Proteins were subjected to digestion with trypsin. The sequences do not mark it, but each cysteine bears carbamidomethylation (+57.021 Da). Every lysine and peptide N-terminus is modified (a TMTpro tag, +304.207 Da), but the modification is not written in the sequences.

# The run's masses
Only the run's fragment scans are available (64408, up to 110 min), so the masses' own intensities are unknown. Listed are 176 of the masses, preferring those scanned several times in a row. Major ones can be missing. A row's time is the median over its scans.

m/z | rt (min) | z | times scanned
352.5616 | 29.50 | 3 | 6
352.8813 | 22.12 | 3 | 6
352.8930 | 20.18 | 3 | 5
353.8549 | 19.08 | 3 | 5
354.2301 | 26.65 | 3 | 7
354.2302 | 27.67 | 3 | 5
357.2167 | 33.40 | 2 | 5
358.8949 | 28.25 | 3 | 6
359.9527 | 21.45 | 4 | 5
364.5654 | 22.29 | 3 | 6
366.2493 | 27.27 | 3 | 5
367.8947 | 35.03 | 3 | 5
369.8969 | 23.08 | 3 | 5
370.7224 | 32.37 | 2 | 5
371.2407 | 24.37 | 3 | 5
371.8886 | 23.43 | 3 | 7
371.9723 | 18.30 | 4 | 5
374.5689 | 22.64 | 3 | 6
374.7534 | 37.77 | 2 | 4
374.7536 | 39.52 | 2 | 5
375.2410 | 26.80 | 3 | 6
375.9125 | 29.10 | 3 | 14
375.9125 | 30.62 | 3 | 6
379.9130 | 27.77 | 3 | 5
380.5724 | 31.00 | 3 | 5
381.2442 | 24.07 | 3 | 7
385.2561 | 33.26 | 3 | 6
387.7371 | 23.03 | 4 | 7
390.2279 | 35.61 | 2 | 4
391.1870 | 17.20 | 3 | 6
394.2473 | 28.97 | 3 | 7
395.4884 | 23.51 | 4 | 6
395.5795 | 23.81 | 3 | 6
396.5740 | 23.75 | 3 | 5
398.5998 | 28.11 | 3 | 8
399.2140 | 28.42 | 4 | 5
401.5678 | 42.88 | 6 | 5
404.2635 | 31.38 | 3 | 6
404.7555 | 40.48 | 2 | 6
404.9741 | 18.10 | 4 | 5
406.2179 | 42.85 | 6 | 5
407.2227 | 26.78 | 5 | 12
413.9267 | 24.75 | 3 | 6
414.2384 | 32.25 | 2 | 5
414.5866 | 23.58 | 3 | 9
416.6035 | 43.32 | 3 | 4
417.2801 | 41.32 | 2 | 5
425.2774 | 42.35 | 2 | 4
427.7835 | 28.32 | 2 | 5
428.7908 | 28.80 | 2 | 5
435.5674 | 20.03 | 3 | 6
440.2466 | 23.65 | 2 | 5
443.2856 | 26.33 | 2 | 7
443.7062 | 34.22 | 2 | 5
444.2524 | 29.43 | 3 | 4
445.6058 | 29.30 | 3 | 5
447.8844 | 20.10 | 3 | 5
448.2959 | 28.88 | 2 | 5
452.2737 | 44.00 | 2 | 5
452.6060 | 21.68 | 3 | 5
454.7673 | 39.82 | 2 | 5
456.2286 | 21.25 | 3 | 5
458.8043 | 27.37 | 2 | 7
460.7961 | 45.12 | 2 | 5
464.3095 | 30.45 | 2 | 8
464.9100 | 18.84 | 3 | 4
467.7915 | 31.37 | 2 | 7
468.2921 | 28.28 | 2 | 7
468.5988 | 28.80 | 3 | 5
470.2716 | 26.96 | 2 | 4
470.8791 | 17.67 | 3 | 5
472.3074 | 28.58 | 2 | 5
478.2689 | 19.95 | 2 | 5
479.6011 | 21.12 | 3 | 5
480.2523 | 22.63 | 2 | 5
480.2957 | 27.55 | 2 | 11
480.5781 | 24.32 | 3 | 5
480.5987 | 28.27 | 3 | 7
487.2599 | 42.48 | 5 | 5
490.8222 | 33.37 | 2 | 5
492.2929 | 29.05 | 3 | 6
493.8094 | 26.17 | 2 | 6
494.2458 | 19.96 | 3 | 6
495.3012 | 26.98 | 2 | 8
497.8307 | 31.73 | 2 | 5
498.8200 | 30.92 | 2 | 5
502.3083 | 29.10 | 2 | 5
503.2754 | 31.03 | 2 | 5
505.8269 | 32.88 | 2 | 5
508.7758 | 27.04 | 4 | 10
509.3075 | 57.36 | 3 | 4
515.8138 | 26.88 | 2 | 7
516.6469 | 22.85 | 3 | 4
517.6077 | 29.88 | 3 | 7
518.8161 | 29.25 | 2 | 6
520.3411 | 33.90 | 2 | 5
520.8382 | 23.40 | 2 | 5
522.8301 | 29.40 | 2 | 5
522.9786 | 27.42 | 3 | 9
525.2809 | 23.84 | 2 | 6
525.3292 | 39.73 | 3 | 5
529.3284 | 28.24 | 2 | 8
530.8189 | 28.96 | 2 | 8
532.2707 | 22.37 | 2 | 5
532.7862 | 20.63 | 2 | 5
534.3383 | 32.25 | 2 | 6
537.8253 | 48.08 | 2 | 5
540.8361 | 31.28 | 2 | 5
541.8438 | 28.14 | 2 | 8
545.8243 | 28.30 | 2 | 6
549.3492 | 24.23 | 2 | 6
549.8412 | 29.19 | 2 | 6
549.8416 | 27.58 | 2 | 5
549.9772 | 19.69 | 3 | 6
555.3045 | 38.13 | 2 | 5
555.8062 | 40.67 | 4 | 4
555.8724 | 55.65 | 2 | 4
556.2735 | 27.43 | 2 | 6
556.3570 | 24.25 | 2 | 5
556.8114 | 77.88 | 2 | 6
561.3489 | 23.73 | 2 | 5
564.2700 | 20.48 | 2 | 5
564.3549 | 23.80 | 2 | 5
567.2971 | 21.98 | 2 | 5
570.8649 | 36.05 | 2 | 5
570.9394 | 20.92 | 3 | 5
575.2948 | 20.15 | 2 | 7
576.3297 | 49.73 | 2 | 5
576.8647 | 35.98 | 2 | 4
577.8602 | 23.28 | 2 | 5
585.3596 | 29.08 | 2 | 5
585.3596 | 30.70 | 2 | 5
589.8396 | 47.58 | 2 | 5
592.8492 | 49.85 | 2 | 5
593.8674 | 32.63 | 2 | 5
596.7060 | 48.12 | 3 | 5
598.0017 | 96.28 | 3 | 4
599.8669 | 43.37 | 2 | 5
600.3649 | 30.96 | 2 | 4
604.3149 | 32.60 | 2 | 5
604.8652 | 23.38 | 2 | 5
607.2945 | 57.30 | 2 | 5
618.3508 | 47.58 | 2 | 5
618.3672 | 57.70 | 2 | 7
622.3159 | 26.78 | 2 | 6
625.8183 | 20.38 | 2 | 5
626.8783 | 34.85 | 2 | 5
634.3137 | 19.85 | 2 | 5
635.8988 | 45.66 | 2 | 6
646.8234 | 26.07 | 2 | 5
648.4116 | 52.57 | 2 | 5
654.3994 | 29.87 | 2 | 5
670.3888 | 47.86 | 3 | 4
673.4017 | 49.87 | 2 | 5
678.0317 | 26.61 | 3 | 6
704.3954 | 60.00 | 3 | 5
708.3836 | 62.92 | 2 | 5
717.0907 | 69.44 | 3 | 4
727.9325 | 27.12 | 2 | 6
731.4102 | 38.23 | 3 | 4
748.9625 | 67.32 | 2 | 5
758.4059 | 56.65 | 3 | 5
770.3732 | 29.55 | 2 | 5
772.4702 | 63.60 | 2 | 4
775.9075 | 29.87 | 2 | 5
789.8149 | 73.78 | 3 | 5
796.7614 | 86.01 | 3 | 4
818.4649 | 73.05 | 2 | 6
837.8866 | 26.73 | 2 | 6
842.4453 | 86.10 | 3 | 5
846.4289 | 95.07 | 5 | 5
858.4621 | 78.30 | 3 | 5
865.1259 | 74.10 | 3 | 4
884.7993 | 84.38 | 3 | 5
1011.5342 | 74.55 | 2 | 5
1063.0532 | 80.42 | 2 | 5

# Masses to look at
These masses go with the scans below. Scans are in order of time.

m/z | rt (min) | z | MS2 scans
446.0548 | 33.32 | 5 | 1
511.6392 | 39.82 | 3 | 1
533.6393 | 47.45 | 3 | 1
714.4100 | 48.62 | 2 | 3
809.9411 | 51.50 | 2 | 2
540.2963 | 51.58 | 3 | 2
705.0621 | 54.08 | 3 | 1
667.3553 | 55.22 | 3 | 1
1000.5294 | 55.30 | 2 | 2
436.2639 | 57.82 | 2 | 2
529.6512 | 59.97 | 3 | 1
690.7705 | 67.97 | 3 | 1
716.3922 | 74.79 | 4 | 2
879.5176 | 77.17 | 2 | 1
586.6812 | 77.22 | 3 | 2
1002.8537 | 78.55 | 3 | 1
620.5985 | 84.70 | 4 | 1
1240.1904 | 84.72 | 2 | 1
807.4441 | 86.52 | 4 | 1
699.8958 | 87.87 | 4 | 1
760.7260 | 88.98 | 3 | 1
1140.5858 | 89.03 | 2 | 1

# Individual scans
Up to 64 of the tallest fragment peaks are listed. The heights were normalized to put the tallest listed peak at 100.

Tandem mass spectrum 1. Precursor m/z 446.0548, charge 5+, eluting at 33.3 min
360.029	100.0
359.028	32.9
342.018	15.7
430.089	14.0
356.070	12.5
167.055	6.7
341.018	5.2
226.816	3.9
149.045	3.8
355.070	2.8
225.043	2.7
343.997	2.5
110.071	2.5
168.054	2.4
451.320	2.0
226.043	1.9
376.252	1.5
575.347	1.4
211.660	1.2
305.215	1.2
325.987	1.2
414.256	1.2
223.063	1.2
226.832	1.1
Fragment annotation:
- 451.320: y1 +K
- 376.252: b1 +A
- 575.347: b3 +AQ
- 110.071: immonium H
- 305.215: intact tag
Rank 1: AAQHDYKTDHK 45%

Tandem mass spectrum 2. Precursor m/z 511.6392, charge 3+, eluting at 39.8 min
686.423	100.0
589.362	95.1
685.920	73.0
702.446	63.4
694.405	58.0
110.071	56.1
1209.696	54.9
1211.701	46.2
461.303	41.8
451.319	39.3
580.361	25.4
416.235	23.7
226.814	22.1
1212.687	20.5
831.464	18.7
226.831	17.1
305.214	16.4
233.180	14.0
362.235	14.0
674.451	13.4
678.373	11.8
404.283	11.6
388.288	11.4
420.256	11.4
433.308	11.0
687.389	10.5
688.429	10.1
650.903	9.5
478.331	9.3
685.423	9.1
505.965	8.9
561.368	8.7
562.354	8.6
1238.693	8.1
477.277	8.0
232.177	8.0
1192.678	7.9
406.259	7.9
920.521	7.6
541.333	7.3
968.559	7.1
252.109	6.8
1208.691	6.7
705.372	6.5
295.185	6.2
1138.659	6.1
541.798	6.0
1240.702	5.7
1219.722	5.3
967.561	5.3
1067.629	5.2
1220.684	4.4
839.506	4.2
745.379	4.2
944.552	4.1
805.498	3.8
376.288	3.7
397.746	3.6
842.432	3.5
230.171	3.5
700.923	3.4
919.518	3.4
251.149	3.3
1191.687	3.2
Fragment annotation:
- 451.319: y1 +K
- 580.361: y2 +E
- 694.405: y3 +N
- 831.464: y4 +H
- 416.235: y4++
- 944.552: y5 +L
- 362.235: b1 +G
- 461.303: b2 +V
- 589.362: b3 +Q
- 702.446: b4 +L
- 839.506: b5 +H
- 420.256: b5++
- 477.277: b6++ +N
- 541.798: b7++ +E
- 562.354: y2-H2O
- 685.423: b4-NH3
- 433.308: a2
- 561.368: a3
- 674.451: a4
- 505.965: prec-NH3+++
- 251.149: int(LH)
- 252.109: int(HN)
- 110.071: immonium H
- 305.214: intact tag
Rank 1: GVQLHNEK 99%

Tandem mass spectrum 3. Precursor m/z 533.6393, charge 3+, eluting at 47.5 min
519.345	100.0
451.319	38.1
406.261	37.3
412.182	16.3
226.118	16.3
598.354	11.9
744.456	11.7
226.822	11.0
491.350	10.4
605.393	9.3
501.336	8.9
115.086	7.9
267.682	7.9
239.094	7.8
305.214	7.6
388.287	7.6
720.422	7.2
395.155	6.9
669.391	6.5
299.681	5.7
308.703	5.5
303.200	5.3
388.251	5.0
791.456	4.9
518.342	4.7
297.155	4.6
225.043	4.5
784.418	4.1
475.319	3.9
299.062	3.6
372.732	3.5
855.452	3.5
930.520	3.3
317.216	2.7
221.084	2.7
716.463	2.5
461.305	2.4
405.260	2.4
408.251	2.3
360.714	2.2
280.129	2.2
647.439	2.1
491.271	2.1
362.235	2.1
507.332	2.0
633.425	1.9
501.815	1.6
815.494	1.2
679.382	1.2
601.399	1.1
Fragment annotation:
- 451.319: y1 +K
- 598.354: y2 +M(+15.99)
- 299.681: y2++
- 669.391: y3 +A
- 784.418: y4 +D
- 855.452: y5 +A
- 406.261: b1 +T
- 519.345: b2 +I
- 744.456: b4 +PQ
- 815.494: b5 +A
- 930.520: b6 +D
- 267.682: y2-CH4SO++
- 605.393: y3-CH4SO
- 720.422: y4-CH4SO
- 791.456: y5-CH4SO
- 501.336: b2-H2O
- 491.350: a2
- 716.463: a4
- 226.118: int(PQ)
- 297.155: int(PQA)
- 412.182: int(PQAD)
- 305.214: intact tag
Rank 1: TIPQADAM(+15.99)K 99%

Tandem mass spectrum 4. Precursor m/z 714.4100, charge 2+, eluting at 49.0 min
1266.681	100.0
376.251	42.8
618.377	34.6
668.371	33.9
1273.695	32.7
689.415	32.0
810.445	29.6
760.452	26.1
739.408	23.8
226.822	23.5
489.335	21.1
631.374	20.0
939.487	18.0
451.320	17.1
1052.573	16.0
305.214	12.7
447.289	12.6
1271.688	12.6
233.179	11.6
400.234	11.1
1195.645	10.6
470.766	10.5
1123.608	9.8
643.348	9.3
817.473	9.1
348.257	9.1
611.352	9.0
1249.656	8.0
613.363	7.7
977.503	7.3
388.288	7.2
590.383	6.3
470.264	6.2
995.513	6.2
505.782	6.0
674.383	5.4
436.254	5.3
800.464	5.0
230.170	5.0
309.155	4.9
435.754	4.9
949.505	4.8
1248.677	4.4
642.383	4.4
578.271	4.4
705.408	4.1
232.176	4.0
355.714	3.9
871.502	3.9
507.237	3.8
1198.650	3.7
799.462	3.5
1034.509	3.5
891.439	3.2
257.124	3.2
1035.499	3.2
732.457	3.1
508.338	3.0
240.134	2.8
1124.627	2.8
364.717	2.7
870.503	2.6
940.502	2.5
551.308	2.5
Fragment annotation:
- 451.320: y1 +K
- 611.352: y2 +C
- 668.371: y3 +G
- 739.408: y4 +A
- 810.445: y5 +A
- 939.487: y6 +E
- 1052.573: y7 +L
- 376.251: b1 +A
- 489.335: b2 +L
- 618.377: b3 +E
- 689.415: b4 +A
- 760.452: b5 +A
- 817.473: b6 +G
- 977.503: b7 +C
- 799.462: b6-H2O
- 348.257: a1
- 590.383: a3
- 732.457: a5
- 949.505: a7
- 705.408: prec-H2O++
- 305.214: intact tag
Rank 1: ALEAAGCK 99%

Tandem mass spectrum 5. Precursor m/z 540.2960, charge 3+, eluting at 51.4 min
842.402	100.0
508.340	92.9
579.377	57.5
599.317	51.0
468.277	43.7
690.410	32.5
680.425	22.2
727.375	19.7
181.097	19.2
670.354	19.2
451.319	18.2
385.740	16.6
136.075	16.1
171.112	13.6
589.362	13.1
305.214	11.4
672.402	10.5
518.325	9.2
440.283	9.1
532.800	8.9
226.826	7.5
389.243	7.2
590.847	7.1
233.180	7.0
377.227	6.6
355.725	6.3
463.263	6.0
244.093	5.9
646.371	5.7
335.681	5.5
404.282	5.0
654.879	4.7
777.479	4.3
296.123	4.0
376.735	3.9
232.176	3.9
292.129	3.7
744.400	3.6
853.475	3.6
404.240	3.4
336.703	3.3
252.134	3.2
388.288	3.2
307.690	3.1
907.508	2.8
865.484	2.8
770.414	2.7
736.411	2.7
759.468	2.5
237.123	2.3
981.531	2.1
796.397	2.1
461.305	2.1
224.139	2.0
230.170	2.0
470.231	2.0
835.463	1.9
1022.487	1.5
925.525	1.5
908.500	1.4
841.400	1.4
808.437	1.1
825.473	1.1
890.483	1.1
Fragment annotation:
- 451.319: y1 +K
- 508.340: y2 +G
- 579.377: y3 +A
- 680.425: y4 +T
- 777.479: y5 +P
- 389.243: y5++
- 468.277: b1 +Y
- 599.317: b2 +M
- 670.354: b3 +A
- 727.375: b4 +G
- 842.402: b5 +D
- 759.468: y5-H2O
- 1022.487: b7-H2O
- 440.283: a1
- 244.093: int(AGD)
- 136.075: immonium Y
- 305.214: intact tag
Rank 1: YMAGDPTAGK 99%
Apparently also in the isolation window: VGGATYQVPVDVRPSRR/4 at m/z 541.06, with b2 461.305, b3 518.325, b4 589.362, b5 690.410, b6 853.475, b7 981.531

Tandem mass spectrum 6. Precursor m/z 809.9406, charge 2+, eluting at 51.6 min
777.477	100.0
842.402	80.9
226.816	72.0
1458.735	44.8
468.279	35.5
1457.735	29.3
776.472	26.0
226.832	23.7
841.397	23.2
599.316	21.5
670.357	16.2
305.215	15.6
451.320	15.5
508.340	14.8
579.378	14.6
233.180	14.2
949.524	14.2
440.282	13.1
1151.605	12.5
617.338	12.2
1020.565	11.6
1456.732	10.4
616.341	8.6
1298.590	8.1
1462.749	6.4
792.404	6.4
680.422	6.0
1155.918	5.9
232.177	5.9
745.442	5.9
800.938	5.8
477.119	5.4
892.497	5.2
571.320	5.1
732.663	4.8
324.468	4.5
The same neutral mass as scan 5, at another charge and at about the same time. The peaks in common include that scan's b2, b3, b5, y1, y2, y3, y4 and y5.
Fragment annotation:
- 451.320: y1 +K
- 508.340: y2 +G
- 579.378: y3 +A
- 680.422: y4 +T
- 777.477: y5 +P
- 892.497: y6 +D
- 949.524: y7 +G
- 1020.565: y8 +A
- 1151.605: y9 +M
- 468.279: b1 +Y
- 599.316: b2 +M
- 670.357: b3 +A
- 842.402: b5 +GD
- 440.282: a1
- 571.320: a2
- 800.938: prec-H2O++
- 305.215: intact tag
Rank 1: YMAGDPTAGK 99%

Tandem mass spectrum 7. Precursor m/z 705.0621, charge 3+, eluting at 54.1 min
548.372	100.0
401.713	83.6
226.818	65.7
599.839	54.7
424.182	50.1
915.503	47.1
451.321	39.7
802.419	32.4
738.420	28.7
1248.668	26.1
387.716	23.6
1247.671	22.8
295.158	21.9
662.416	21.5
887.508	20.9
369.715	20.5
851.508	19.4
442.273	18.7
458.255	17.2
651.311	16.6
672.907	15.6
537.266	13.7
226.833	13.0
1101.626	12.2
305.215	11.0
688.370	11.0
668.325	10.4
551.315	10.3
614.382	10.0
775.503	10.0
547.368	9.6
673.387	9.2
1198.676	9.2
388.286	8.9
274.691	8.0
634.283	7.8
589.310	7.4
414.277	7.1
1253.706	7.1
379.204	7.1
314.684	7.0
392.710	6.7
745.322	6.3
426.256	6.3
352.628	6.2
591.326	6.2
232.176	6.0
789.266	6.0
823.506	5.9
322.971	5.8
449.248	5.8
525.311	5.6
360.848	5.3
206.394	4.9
Fragment annotation:
- 451.321: y1 +K
- 548.372: y2 +P
- 274.691: y2++
- 662.416: y3 +N
- 775.503: y4 +L
- 1101.626: y7 +PND
- 551.315: y7++
- 1198.676: y8 +P
- 599.839: y8++
- 442.273: b1 +H
- 589.310: b2 +M(+15.99)
- 295.158: b2++
- 802.419: b4 +VN
- 401.713: b4++
- 915.503: b5 +L
- 458.255: b5++
- 591.326: y8-NH3++
- 525.311: b2-CH4SO
- 738.420: b4-CH4SO
- 392.710: b4-H2O++
- 851.508: b5-CH4SO
- 449.248: b5-H2O++
- 414.277: a1
- 887.508: a5
- 424.182: int(PPND)
- 537.266: int(PPNDL)
- 651.311: int(PPNDLN)
- 305.215: intact tag
Rank 1: HM(+15.99)VNLPPNDLNPK 99%

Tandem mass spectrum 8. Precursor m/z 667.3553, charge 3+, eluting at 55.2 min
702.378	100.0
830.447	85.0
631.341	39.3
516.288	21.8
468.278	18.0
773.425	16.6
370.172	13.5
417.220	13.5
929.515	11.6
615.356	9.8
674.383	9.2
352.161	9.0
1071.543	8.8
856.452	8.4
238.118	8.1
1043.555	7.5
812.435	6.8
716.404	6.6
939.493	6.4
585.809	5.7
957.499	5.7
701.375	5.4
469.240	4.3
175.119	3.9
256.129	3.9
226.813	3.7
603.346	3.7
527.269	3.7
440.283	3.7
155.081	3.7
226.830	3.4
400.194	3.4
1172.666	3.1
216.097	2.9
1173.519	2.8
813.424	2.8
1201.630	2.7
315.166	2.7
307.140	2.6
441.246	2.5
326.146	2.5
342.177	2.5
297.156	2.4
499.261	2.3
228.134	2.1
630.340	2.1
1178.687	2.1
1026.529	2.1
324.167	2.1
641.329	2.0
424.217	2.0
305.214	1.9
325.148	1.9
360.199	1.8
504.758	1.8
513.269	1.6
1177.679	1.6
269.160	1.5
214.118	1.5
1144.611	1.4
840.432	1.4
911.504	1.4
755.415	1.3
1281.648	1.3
Fragment annotation:
- 175.119: y1 +R
- 360.199: y3 +GQ
- 417.220: y4 +G
- 516.288: y5 +V
- 615.356: y6 +V
- 716.404: y7 +T
- 773.425: y8 +G
- 830.447: y9 +G
- 929.515: y10 +V
- 1043.555: y11 +N
- 1144.611: y12 +T
- 1201.630: y13 +G
- 468.278: b1 +Y
- 631.341: b2 +Y
- 702.378: b3 +A
- 856.452: b5 +PG
- 957.499: b6 +T
- 1071.543: b7 +N
- 400.194: y4-NH3
- 499.261: y5-NH3
- 755.415: y8-H2O
- 812.435: y9-H2O
- 813.424: y9-NH3
- 911.504: y10-H2O
- 1026.529: y11-NH3
- 1281.648: y14-NH3
- 641.329: y14-NH3++
- 939.493: b6-H2O
- 440.283: a1
- 603.346: a2
- 674.383: a3
- 155.081: int(PG)
- 214.118: int(NV)
- 216.097: int(TN)
- 238.118: int(PGT-H2O)
- 256.129: int(PGT)
- 297.156: int(TNV-H2O)
- 315.166: int(TNV)
- 342.177: int(VGGQ)
- 370.172: int(PGTN)
- 469.240: int(PGTNV)
- 305.214: intact tag
Rank 1: YYAPGTNVGGTVVGGQR 99%

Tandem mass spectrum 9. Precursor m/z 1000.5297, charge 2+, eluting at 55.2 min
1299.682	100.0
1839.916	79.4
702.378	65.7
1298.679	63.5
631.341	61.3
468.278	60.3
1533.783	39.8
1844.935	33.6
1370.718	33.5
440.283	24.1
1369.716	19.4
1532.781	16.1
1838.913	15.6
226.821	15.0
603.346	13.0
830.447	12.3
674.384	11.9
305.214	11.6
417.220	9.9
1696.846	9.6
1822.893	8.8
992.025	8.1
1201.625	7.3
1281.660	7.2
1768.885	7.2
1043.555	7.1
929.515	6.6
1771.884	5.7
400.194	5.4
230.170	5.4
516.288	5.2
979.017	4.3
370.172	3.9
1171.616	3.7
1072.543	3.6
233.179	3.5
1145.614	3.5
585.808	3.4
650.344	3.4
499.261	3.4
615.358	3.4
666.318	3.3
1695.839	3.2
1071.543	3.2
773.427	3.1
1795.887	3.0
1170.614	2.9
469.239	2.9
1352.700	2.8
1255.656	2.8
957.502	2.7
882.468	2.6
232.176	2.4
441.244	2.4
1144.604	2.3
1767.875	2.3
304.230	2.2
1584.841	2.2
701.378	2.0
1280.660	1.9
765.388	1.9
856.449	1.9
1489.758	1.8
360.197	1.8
The same neutral mass as scan 8, at another charge and at about the same time. The peaks in common include that scan's y5, y6, y8, y9, y10, y11, y12 and y13.
Fragment annotation:
- 360.197: y3 +GQR
- 417.220: y4 +G
- 516.288: y5 +V
- 615.358: y6 +V
- 773.427: y8 +GT
- 830.447: y9 +G
- 929.515: y10 +V
- 1043.555: y11 +N
- 1144.604: y12 +T
- 1201.625: y13 +G
- 1298.679: y14 +P
- 1369.716: y15 +A
- 1532.781: y16 +Y
- 468.278: b1 +Y
- 631.341: b2 +Y
- 702.378: b3 +A
- 856.449: b5 +PG
- 957.502: b6 +T
- 1071.543: b7 +N
- 1170.614: b8 +V
- 400.194: y4-NH3
- 499.261: y5-NH3
- 1280.660: y14-H2O
- 1281.660: y14-NH3
- 1352.700: y15-NH3
- 440.283: a1
- 603.346: a2
- 674.384: a3
- 992.025: prec-NH3++
- 370.172: int(PGTN)
- 469.239: int(PGTNV)
- 305.214: intact tag
- 1072.543: b7 isotope
- 1171.616: b8 isotope
- 1299.682: y14 isotope
Rank 1: YYAPGTNVGGTVVGGQR 99%

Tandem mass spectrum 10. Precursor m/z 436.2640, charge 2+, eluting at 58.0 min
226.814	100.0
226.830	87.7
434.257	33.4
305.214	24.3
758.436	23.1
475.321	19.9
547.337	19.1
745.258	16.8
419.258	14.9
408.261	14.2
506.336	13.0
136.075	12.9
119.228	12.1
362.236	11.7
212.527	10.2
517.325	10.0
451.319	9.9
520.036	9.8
Fragment annotation: nothing assigned
Rank 1: unassigned

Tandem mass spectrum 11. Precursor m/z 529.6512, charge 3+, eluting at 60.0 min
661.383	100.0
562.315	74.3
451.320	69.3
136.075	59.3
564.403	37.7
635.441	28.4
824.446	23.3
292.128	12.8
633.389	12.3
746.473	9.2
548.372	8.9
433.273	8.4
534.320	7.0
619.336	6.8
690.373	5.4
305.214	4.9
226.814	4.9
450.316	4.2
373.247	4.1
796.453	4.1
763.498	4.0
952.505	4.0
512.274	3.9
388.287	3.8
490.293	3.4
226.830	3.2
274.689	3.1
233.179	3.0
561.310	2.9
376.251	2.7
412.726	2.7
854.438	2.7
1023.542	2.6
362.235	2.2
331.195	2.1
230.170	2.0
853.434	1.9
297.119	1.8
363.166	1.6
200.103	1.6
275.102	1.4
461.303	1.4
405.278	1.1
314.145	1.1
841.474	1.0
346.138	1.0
Fragment annotation:
- 451.320: y1 +K
- 564.403: y2 +I
- 635.441: y3 +A
- 763.498: y4 +Q
- 362.235: b1 +G
- 433.273: b2 +A
- 562.315: b3 +E
- 661.383: b4 +V
- 824.446: b5 +Y
- 952.505: b6 +Q
- 1023.542: b7 +A
- 746.473: y4-NH3
- 405.278: a2
- 534.320: a3
- 633.389: a4
- 796.453: a5
- 200.103: int(QA)
- 292.128: int(YQ)
- 363.166: int(YQA)
- 136.075: immonium Y
- 305.214: intact tag
Rank 1: GAEVYQAIK 99%

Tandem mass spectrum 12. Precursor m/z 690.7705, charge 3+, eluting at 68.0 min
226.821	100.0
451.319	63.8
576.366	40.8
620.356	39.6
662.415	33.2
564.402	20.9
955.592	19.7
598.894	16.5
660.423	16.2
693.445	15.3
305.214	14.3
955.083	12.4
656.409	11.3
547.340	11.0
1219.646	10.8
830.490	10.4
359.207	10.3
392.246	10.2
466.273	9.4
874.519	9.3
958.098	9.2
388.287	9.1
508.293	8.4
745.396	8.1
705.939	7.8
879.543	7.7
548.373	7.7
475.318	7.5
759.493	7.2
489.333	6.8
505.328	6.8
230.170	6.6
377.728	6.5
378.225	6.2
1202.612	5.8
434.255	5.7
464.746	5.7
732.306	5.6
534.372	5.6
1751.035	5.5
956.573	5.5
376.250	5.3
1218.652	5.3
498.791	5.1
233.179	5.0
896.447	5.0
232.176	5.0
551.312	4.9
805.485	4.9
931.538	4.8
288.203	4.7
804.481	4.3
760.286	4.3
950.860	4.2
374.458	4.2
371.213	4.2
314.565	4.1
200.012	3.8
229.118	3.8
Fragment annotation:
- 451.319: y1 +K
- 534.372: y4++ +ALK
- 598.894: y5++ +E
- 656.409: y6++ +N(+0.98)
- 705.939: y7++ +V
- 434.255: b1 +E
- 547.340: b2 +L
- 660.423: b3 +I
- 759.493: b4 +V
- 874.519: b5 +N(+0.98)
- 305.214: intact tag
Rank 1: ELIVN(+0.98)EALKK 95%

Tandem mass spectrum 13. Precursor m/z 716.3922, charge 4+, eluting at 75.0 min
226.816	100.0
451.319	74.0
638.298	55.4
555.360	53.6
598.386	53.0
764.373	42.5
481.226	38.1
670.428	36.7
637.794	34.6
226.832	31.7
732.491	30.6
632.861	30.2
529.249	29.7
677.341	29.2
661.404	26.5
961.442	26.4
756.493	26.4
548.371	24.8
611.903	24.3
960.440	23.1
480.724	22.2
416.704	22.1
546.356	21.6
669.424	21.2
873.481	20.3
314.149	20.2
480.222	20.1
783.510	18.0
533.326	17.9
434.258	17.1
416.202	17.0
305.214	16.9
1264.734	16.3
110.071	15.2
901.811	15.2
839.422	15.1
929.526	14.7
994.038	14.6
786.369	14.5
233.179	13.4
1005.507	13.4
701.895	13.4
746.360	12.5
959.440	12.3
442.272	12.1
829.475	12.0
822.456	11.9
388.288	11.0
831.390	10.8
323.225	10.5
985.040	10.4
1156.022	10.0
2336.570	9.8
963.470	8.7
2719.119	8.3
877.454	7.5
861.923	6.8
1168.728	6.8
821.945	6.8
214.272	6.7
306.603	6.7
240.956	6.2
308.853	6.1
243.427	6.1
Fragment annotation: nothing assigned
Rank 1: no peptide assigned

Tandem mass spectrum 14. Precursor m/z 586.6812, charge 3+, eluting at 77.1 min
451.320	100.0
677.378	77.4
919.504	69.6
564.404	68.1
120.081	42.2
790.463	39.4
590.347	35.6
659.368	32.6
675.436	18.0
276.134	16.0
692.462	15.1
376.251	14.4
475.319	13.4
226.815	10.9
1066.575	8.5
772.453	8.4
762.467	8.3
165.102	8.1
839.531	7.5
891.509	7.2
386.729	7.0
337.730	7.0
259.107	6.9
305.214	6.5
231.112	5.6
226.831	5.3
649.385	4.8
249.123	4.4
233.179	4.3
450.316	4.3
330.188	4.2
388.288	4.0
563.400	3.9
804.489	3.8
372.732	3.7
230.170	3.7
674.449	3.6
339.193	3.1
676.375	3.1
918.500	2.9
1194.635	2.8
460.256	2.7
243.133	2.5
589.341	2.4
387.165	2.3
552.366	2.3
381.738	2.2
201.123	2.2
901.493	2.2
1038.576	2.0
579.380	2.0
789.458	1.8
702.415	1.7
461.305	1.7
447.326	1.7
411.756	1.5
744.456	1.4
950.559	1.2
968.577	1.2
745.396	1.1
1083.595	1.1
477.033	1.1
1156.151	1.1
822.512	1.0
Fragment annotation:
- 451.320: y1 +K
- 564.404: y2 +I
- 692.462: y3 +Q
- 839.531: y4 +F
- 968.577: y5 +E
- 376.251: b1 +A
- 475.319: b2 +V
- 590.347: b3 +D
- 677.378: b4 +S
- 790.463: b5 +L
- 919.504: b6 +E
- 1066.575: b7 +F
- 1194.635: b8 +Q
- 674.449: y3-H2O
- 675.436: y3-NH3
- 411.756: y4-NH3++
- 950.559: y5-H2O
- 659.368: b4-H2O
- 772.453: b5-H2O
- 901.493: b6-H2O
- 447.326: a2
- 649.385: a4
- 762.467: a5
- 891.509: a6
- 1038.576: a7
- 201.123: int(SL)
- 243.133: int(LE)
- 276.134: int(FQ)
- 120.081: immonium F
- 305.214: intact tag
Rank 1: AVDSLEFQIK 99%

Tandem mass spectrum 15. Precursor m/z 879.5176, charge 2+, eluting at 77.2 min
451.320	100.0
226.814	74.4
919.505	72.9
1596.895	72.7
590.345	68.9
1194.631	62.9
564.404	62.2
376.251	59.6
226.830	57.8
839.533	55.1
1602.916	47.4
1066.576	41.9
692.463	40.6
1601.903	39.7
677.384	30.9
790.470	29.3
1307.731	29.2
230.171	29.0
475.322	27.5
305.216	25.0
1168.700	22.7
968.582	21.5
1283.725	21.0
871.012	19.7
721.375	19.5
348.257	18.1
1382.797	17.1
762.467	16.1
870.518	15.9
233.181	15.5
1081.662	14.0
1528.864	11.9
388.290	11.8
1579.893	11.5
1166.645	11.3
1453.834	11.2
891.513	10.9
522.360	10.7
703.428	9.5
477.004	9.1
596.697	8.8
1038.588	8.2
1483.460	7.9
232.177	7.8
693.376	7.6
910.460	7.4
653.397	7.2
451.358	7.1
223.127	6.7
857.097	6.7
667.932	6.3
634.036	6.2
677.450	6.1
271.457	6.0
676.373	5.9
The same neutral mass as scan 14, at another charge and at about the same time. Shared peaks include scan 14's b6, b7, b8, y1, y2, y3, y4 and y5.
Fragment annotation:
- 451.320: y1 +K
- 564.404: y2 +I
- 692.463: y3 +Q
- 839.533: y4 +F
- 968.582: y5 +E
- 1081.662: y6 +L
- 1168.700: y7 +S
- 1283.725: y8 +D
- 1382.797: y9 +V
- 376.251: b1 +A
- 475.322: b2 +V
- 590.345: b3 +D
- 677.384: b4 +S
- 790.470: b5 +L
- 919.505: b6 +E
- 1066.576: b7 +F
- 1194.631: b8 +Q
- 1307.731: b9 +I
- 348.257: a1
- 762.467: a5
- 891.513: a6
- 1038.588: a7
- 1166.645: a8
- 870.518: prec-H2O++
- 871.012: prec-NH3++
- 305.216: intact tag
Rank 1: AVDSLEFQIK 99%

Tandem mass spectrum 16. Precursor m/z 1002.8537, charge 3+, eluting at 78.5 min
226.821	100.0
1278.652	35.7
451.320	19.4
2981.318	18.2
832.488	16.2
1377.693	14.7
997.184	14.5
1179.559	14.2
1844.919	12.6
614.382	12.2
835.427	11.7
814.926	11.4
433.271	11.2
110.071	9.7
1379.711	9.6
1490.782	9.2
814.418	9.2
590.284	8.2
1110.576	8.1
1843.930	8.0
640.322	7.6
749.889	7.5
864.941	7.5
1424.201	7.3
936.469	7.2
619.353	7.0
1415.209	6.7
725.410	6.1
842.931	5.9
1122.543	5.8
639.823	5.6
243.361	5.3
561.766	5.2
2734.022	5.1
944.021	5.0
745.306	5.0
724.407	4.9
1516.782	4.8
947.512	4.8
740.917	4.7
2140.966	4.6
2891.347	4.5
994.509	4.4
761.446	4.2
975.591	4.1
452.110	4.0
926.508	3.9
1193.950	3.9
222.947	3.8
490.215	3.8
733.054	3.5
Fragment annotation:
- 451.320: y1 +K
- 614.382: y2 +Y
- 761.446: y3 +F
- 832.488: y4 +A
- 947.512: y5 +D
- 1110.576: y6 +Y
- 1379.711: y9 +TPA
- 1516.782: y10 +H
- 433.271: b1 +Q
- 619.353: b2 +W
- 835.427: b4 +SE
- 936.469: b5 +T
- 1122.543: b7 +GE
- 1179.559: b8 +G
- 1377.693: b10 +VV
- 1490.782: b11 +I
- 814.418: b12++ +H
- 864.941: b13++ +T
- 749.889: y10-H2O++
- 997.184: prec-NH3+++
- 110.071: immonium H
- 814.926: b12++ isotope
Rank 1: QWSETGEGVVIHTPAYDAFYK 99%

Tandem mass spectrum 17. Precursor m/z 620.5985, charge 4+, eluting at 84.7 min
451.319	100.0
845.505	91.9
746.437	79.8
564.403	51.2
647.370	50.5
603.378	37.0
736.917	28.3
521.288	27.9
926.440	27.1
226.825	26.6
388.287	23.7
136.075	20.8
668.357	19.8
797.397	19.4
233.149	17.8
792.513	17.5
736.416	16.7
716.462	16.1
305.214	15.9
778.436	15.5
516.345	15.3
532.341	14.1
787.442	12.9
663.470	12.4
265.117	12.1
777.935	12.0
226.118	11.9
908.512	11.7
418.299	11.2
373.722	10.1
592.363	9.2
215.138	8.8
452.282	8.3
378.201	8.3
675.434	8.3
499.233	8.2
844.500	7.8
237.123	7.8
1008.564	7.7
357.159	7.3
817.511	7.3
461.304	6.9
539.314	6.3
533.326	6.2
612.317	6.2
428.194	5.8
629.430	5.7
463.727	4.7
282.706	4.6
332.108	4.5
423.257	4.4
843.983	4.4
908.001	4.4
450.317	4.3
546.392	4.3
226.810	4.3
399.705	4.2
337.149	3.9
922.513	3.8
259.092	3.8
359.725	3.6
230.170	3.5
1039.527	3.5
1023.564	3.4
Fragment annotation:
- 451.319: y1 +K
- 564.403: y2 +L
- 282.706: y2++
- 922.513: y5 +DDQ
- 1023.564: y6 +T
- 418.299: b1 +I
- 532.341: b2 +N
- 603.378: b3 +A
- 716.462: b4 +L
- 845.505: b5 +E
- 546.392: y2-H2O
- 675.434: y3-NH3
- 817.511: a5
- 332.108: int(TDD)
- 357.159: int(PQM)
- 428.194: int(PQMA)
- 499.233: int(PQMAA)
- 612.317: int(PQMAAL)
- 305.214: intact tag
Rank 1: INALEPQMAALTDDQLK 99%

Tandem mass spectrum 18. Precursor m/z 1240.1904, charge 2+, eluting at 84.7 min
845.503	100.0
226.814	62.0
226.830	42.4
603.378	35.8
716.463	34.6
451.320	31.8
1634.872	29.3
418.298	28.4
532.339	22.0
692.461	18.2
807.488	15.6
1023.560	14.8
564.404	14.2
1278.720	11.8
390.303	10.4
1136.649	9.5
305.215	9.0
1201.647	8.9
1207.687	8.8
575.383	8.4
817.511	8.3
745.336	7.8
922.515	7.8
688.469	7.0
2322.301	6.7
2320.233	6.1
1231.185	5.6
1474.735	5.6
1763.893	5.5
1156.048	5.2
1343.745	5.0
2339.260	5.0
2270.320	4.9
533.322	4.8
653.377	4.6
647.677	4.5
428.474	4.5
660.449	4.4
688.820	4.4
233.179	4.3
Same neutral mass as scan 17, at another charge and at about the same time. Recurring here: that scan's b2, b3, b4, b5, y1, y2, y5 and y6.
Fragment annotation:
- 451.320: y1 +K
- 564.404: y2 +L
- 692.461: y3 +Q
- 807.488: y4 +D
- 922.515: y5 +D
- 1023.560: y6 +T
- 1136.649: y7 +L
- 1207.687: y8 +A
- 1278.720: y9 +A
- 1634.872: y12 +PQM
- 418.298: b1 +I
- 532.339: b2 +N
- 603.378: b3 +A
- 716.463: b4 +L
- 845.503: b5 +E
- 1201.647: b8 +PQM
- 390.303: a1
- 575.383: a3
- 688.469: a4
- 817.511: a5
- 1231.185: prec-H2O++
- 305.215: intact tag
Rank 1: INALEPQMAALTDDQLK 99%

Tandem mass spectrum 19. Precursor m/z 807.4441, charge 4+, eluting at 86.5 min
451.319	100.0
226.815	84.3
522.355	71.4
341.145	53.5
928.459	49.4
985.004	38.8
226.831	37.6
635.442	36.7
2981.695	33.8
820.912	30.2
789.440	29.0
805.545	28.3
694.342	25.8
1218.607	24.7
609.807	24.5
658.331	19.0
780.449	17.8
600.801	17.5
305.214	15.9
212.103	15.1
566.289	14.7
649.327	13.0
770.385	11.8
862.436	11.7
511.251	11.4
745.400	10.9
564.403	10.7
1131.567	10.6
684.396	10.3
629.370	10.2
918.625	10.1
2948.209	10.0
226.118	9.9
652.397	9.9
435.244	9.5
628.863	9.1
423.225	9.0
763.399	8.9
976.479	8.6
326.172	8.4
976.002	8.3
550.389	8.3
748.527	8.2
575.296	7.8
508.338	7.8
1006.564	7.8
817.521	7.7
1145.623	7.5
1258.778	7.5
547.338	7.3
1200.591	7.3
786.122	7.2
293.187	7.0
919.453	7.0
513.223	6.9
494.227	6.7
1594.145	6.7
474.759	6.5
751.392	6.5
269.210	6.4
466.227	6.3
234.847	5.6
Fragment annotation:
- 451.319: y1 +K
- 522.355: y2 +A
- 635.442: y3 +L
- 748.527: y4 +L
- 805.545: y5 +G
- 918.625: y6 +L
- 1258.778: y9 +PNE
- 547.338: b2 +IE
- 684.396: b3 +H
- 435.244: b5++ +GQ
- 1131.567: b7 +FD
- 566.289: b7++
- 1218.607: b8 +S
- 609.807: b8++
- 658.331: b9++ +P
- 763.399: b11++ +PL
- 820.912: b12++ +D
- 928.459: b14++ +TN
- 985.004: b15++ +L
- 1200.591: b8-H2O
- 600.801: b8-H2O++
- 649.327: b9-H2O++
- 862.436: b13-H2O++
- 919.453: b14-H2O++
- 976.002: b15-H2O++
- 976.479: b15-NH3++
- 212.103: int(PN)
- 326.172: int(PLD)
- 341.145: int(PNE)
- 423.225: int(PPLD)
- 511.251: int(PNELG)
- 305.214: intact tag
Rank 1: IEHGQFDSPPLDTNLPNELGLLAK 99%

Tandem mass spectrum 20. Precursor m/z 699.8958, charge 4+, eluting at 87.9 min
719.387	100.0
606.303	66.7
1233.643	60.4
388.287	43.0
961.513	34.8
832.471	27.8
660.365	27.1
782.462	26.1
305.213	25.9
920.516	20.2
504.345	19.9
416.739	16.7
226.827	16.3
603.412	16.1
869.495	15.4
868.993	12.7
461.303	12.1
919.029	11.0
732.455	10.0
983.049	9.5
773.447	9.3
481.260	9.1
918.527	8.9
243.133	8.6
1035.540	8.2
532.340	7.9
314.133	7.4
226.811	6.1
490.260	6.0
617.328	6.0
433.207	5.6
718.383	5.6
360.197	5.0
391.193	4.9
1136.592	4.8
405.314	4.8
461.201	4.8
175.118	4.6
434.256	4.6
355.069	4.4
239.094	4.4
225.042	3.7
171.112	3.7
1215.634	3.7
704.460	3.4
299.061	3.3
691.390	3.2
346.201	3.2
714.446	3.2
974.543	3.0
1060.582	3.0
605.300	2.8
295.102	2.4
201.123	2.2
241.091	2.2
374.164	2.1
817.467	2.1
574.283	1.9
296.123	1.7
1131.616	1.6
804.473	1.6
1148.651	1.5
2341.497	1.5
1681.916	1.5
Fragment annotation:
- 175.118: y1 +R
- 391.193: y3 +SE
- 490.260: y4 +V
- 660.365: y6 +GI
- 773.447: y7 +L
- 920.516: y8 +F
- 1035.540: y9 +D
- 1136.592: y10 +T
- 1233.643: y11 +P
- 617.328: y11++
- 868.993: y13++ +AK
- 918.527: y14++ +V
- 983.049: y15++ +E
- 434.256: b1 +E
- 606.303: b3 +GD
- 719.387: b4 +I
- 832.471: b5 +L
- 961.513: b6 +E
- 1060.582: b7 +V
- 1131.616: b8 +A
- 782.462: b9++ +K
- 374.164: y3-NH3
- 1215.634: y11-H2O
- 974.543: y15-NH3++
- 691.390: a4
- 804.473: a5
- 171.112: int(VA)
- 243.133: int(LE)
- 296.123: int(PTD-H2O)
- 314.133: int(PTD)
- 433.207: int(DFLG)
- 461.201: int(PTDF)
- 504.345: int(AK)
- 574.283: int(PTDFL)
- 603.412: int(VAK)
- 732.455: int(EVAK)
- 305.213: intact tag
- 869.495: y13++ isotope
- 919.029: y14++ isotope
Rank 1: EGDILEVAKPTDFLGIVSER 99%

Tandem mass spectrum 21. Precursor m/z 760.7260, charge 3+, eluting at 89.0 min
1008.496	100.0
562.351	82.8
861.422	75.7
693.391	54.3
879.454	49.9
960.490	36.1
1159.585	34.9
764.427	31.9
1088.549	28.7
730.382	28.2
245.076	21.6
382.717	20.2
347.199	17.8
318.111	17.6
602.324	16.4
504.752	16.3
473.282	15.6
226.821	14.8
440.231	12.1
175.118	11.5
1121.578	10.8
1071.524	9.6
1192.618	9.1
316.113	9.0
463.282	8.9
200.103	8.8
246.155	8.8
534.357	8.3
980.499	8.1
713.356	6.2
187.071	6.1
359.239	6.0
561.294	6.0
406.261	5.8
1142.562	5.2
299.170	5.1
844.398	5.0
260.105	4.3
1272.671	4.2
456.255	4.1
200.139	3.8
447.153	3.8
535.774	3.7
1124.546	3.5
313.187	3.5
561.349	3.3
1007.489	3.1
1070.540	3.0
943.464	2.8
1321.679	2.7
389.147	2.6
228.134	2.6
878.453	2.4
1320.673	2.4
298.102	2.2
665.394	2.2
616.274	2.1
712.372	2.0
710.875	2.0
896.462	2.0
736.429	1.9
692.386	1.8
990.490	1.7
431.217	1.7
Fragment annotation:
- 175.118: y1 +R
- 246.155: y2 +A
- 359.239: y3 +L
- 473.282: y4 +N
- 602.324: y5 +E
- 730.382: y6 +Q
- 861.422: y7 +M
- 431.217: y7++
- 960.490: y8 +V
- 1088.549: y9 +Q
- 1159.585: y10 +A
- 1272.671: y11 +I
- 406.261: b1 +T
- 463.282: b2 +G
- 562.351: b3 +V
- 693.391: b4 +M
- 764.427: b5 +A
- 879.454: b6 +D
- 1008.496: b7 +E
- 1121.578: b8 +I
- 1192.618: b9 +A
- 1320.673: b10 +Q
- 456.255: y4-NH3
- 712.372: y6-H2O
- 713.356: y6-NH3
- 844.398: y7-NH3
- 943.464: y8-NH3
- 1070.540: y9-H2O
- 1071.524: y9-NH3
- 535.774: y9-H2O++
- 1142.562: y10-NH3
- 990.490: b7-H2O
- 534.357: a3
- 665.394: a4
- 736.429: a5
- 980.499: a7
- 187.071: int(AD)
- 200.103: int(AQ)
- 200.139: int(QV-CO)
- 228.134: int(QV)
- 245.076: int(DE)
- 260.105: int(MQ)
- 298.102: int(ADE-H2O)
- 299.170: int(AQV)
- 313.187: int(IAQ)
- 316.113: int(ADE)
- 318.111: int(MAD)
- 389.147: int(MQE)
- 447.153: int(MADE)
- 1321.679: b10 isotope
Rank 1: TGVMADEIAQVMQENLAR 99%

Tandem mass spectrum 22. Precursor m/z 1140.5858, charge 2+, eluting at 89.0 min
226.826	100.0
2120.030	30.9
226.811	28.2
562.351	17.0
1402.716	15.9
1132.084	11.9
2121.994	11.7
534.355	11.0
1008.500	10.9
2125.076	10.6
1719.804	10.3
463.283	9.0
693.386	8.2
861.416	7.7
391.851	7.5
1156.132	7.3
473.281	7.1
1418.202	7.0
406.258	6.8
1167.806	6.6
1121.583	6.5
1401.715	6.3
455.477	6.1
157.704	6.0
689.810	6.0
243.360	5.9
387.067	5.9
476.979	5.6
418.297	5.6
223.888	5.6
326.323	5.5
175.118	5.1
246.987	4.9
The same neutral mass as scan 21, in a different charge state and at about the same time. Shared peaks include scan 21's b2, b3, b4, b7, b8, y1, y4 and y7.
Fragment annotation:
- 175.118: y1 +R
- 473.281: y4 +NLA
- 861.416: y7 +MQE
- 1401.715: y12
- 406.258: b1 +T
- 463.283: b2 +G
- 562.351: b3 +V
- 693.386: b4 +M
- 1008.500: b7 +ADE
- 1121.583: b8 +I
- 1402.716: b11-NH3
- 534.355: a3
- 1132.084: prec-NH3++
Rank 1: TGVMADEIAQVMQENLAR 99%

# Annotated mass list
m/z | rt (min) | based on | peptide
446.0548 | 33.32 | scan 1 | AAQHDYKTDHK (only a guess)
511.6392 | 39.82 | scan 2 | GVQLHNEK
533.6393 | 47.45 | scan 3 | TIPQADAM(+15.99)K
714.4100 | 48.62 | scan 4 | ALEAAGCK
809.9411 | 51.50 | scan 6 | YMAGDPTAGK
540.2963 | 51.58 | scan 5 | YMAGDPTAGK
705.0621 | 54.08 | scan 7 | HM(+15.99)VNLPPNDLNPK
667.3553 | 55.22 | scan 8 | YYAPGTNVGGTVVGGQR
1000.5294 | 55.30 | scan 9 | YYAPGTNVGGTVVGGQR
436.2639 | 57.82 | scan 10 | unknown
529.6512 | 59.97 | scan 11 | GAEVYQAIK
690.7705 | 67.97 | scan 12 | ELIVN(+0.98)EALKK
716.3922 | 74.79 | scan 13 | unknown
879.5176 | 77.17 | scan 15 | AVDSLEFQIK
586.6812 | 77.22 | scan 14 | AVDSLEFQIK
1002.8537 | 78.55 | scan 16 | QWSETGEGVVIHTPAYDAFYK
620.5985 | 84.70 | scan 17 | INALEPQMAALTDDQLK
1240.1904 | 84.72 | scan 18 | INALEPQMAALTDDQLK
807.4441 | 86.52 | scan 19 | IEHGQFDSPPLDTNLPNELGLLAK
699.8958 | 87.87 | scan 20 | EGDILEVAKPTDFLGIVSER
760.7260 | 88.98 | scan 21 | TGVMADEIAQVMQENLAR
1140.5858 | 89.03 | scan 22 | TGVMADEIAQVMQENLAR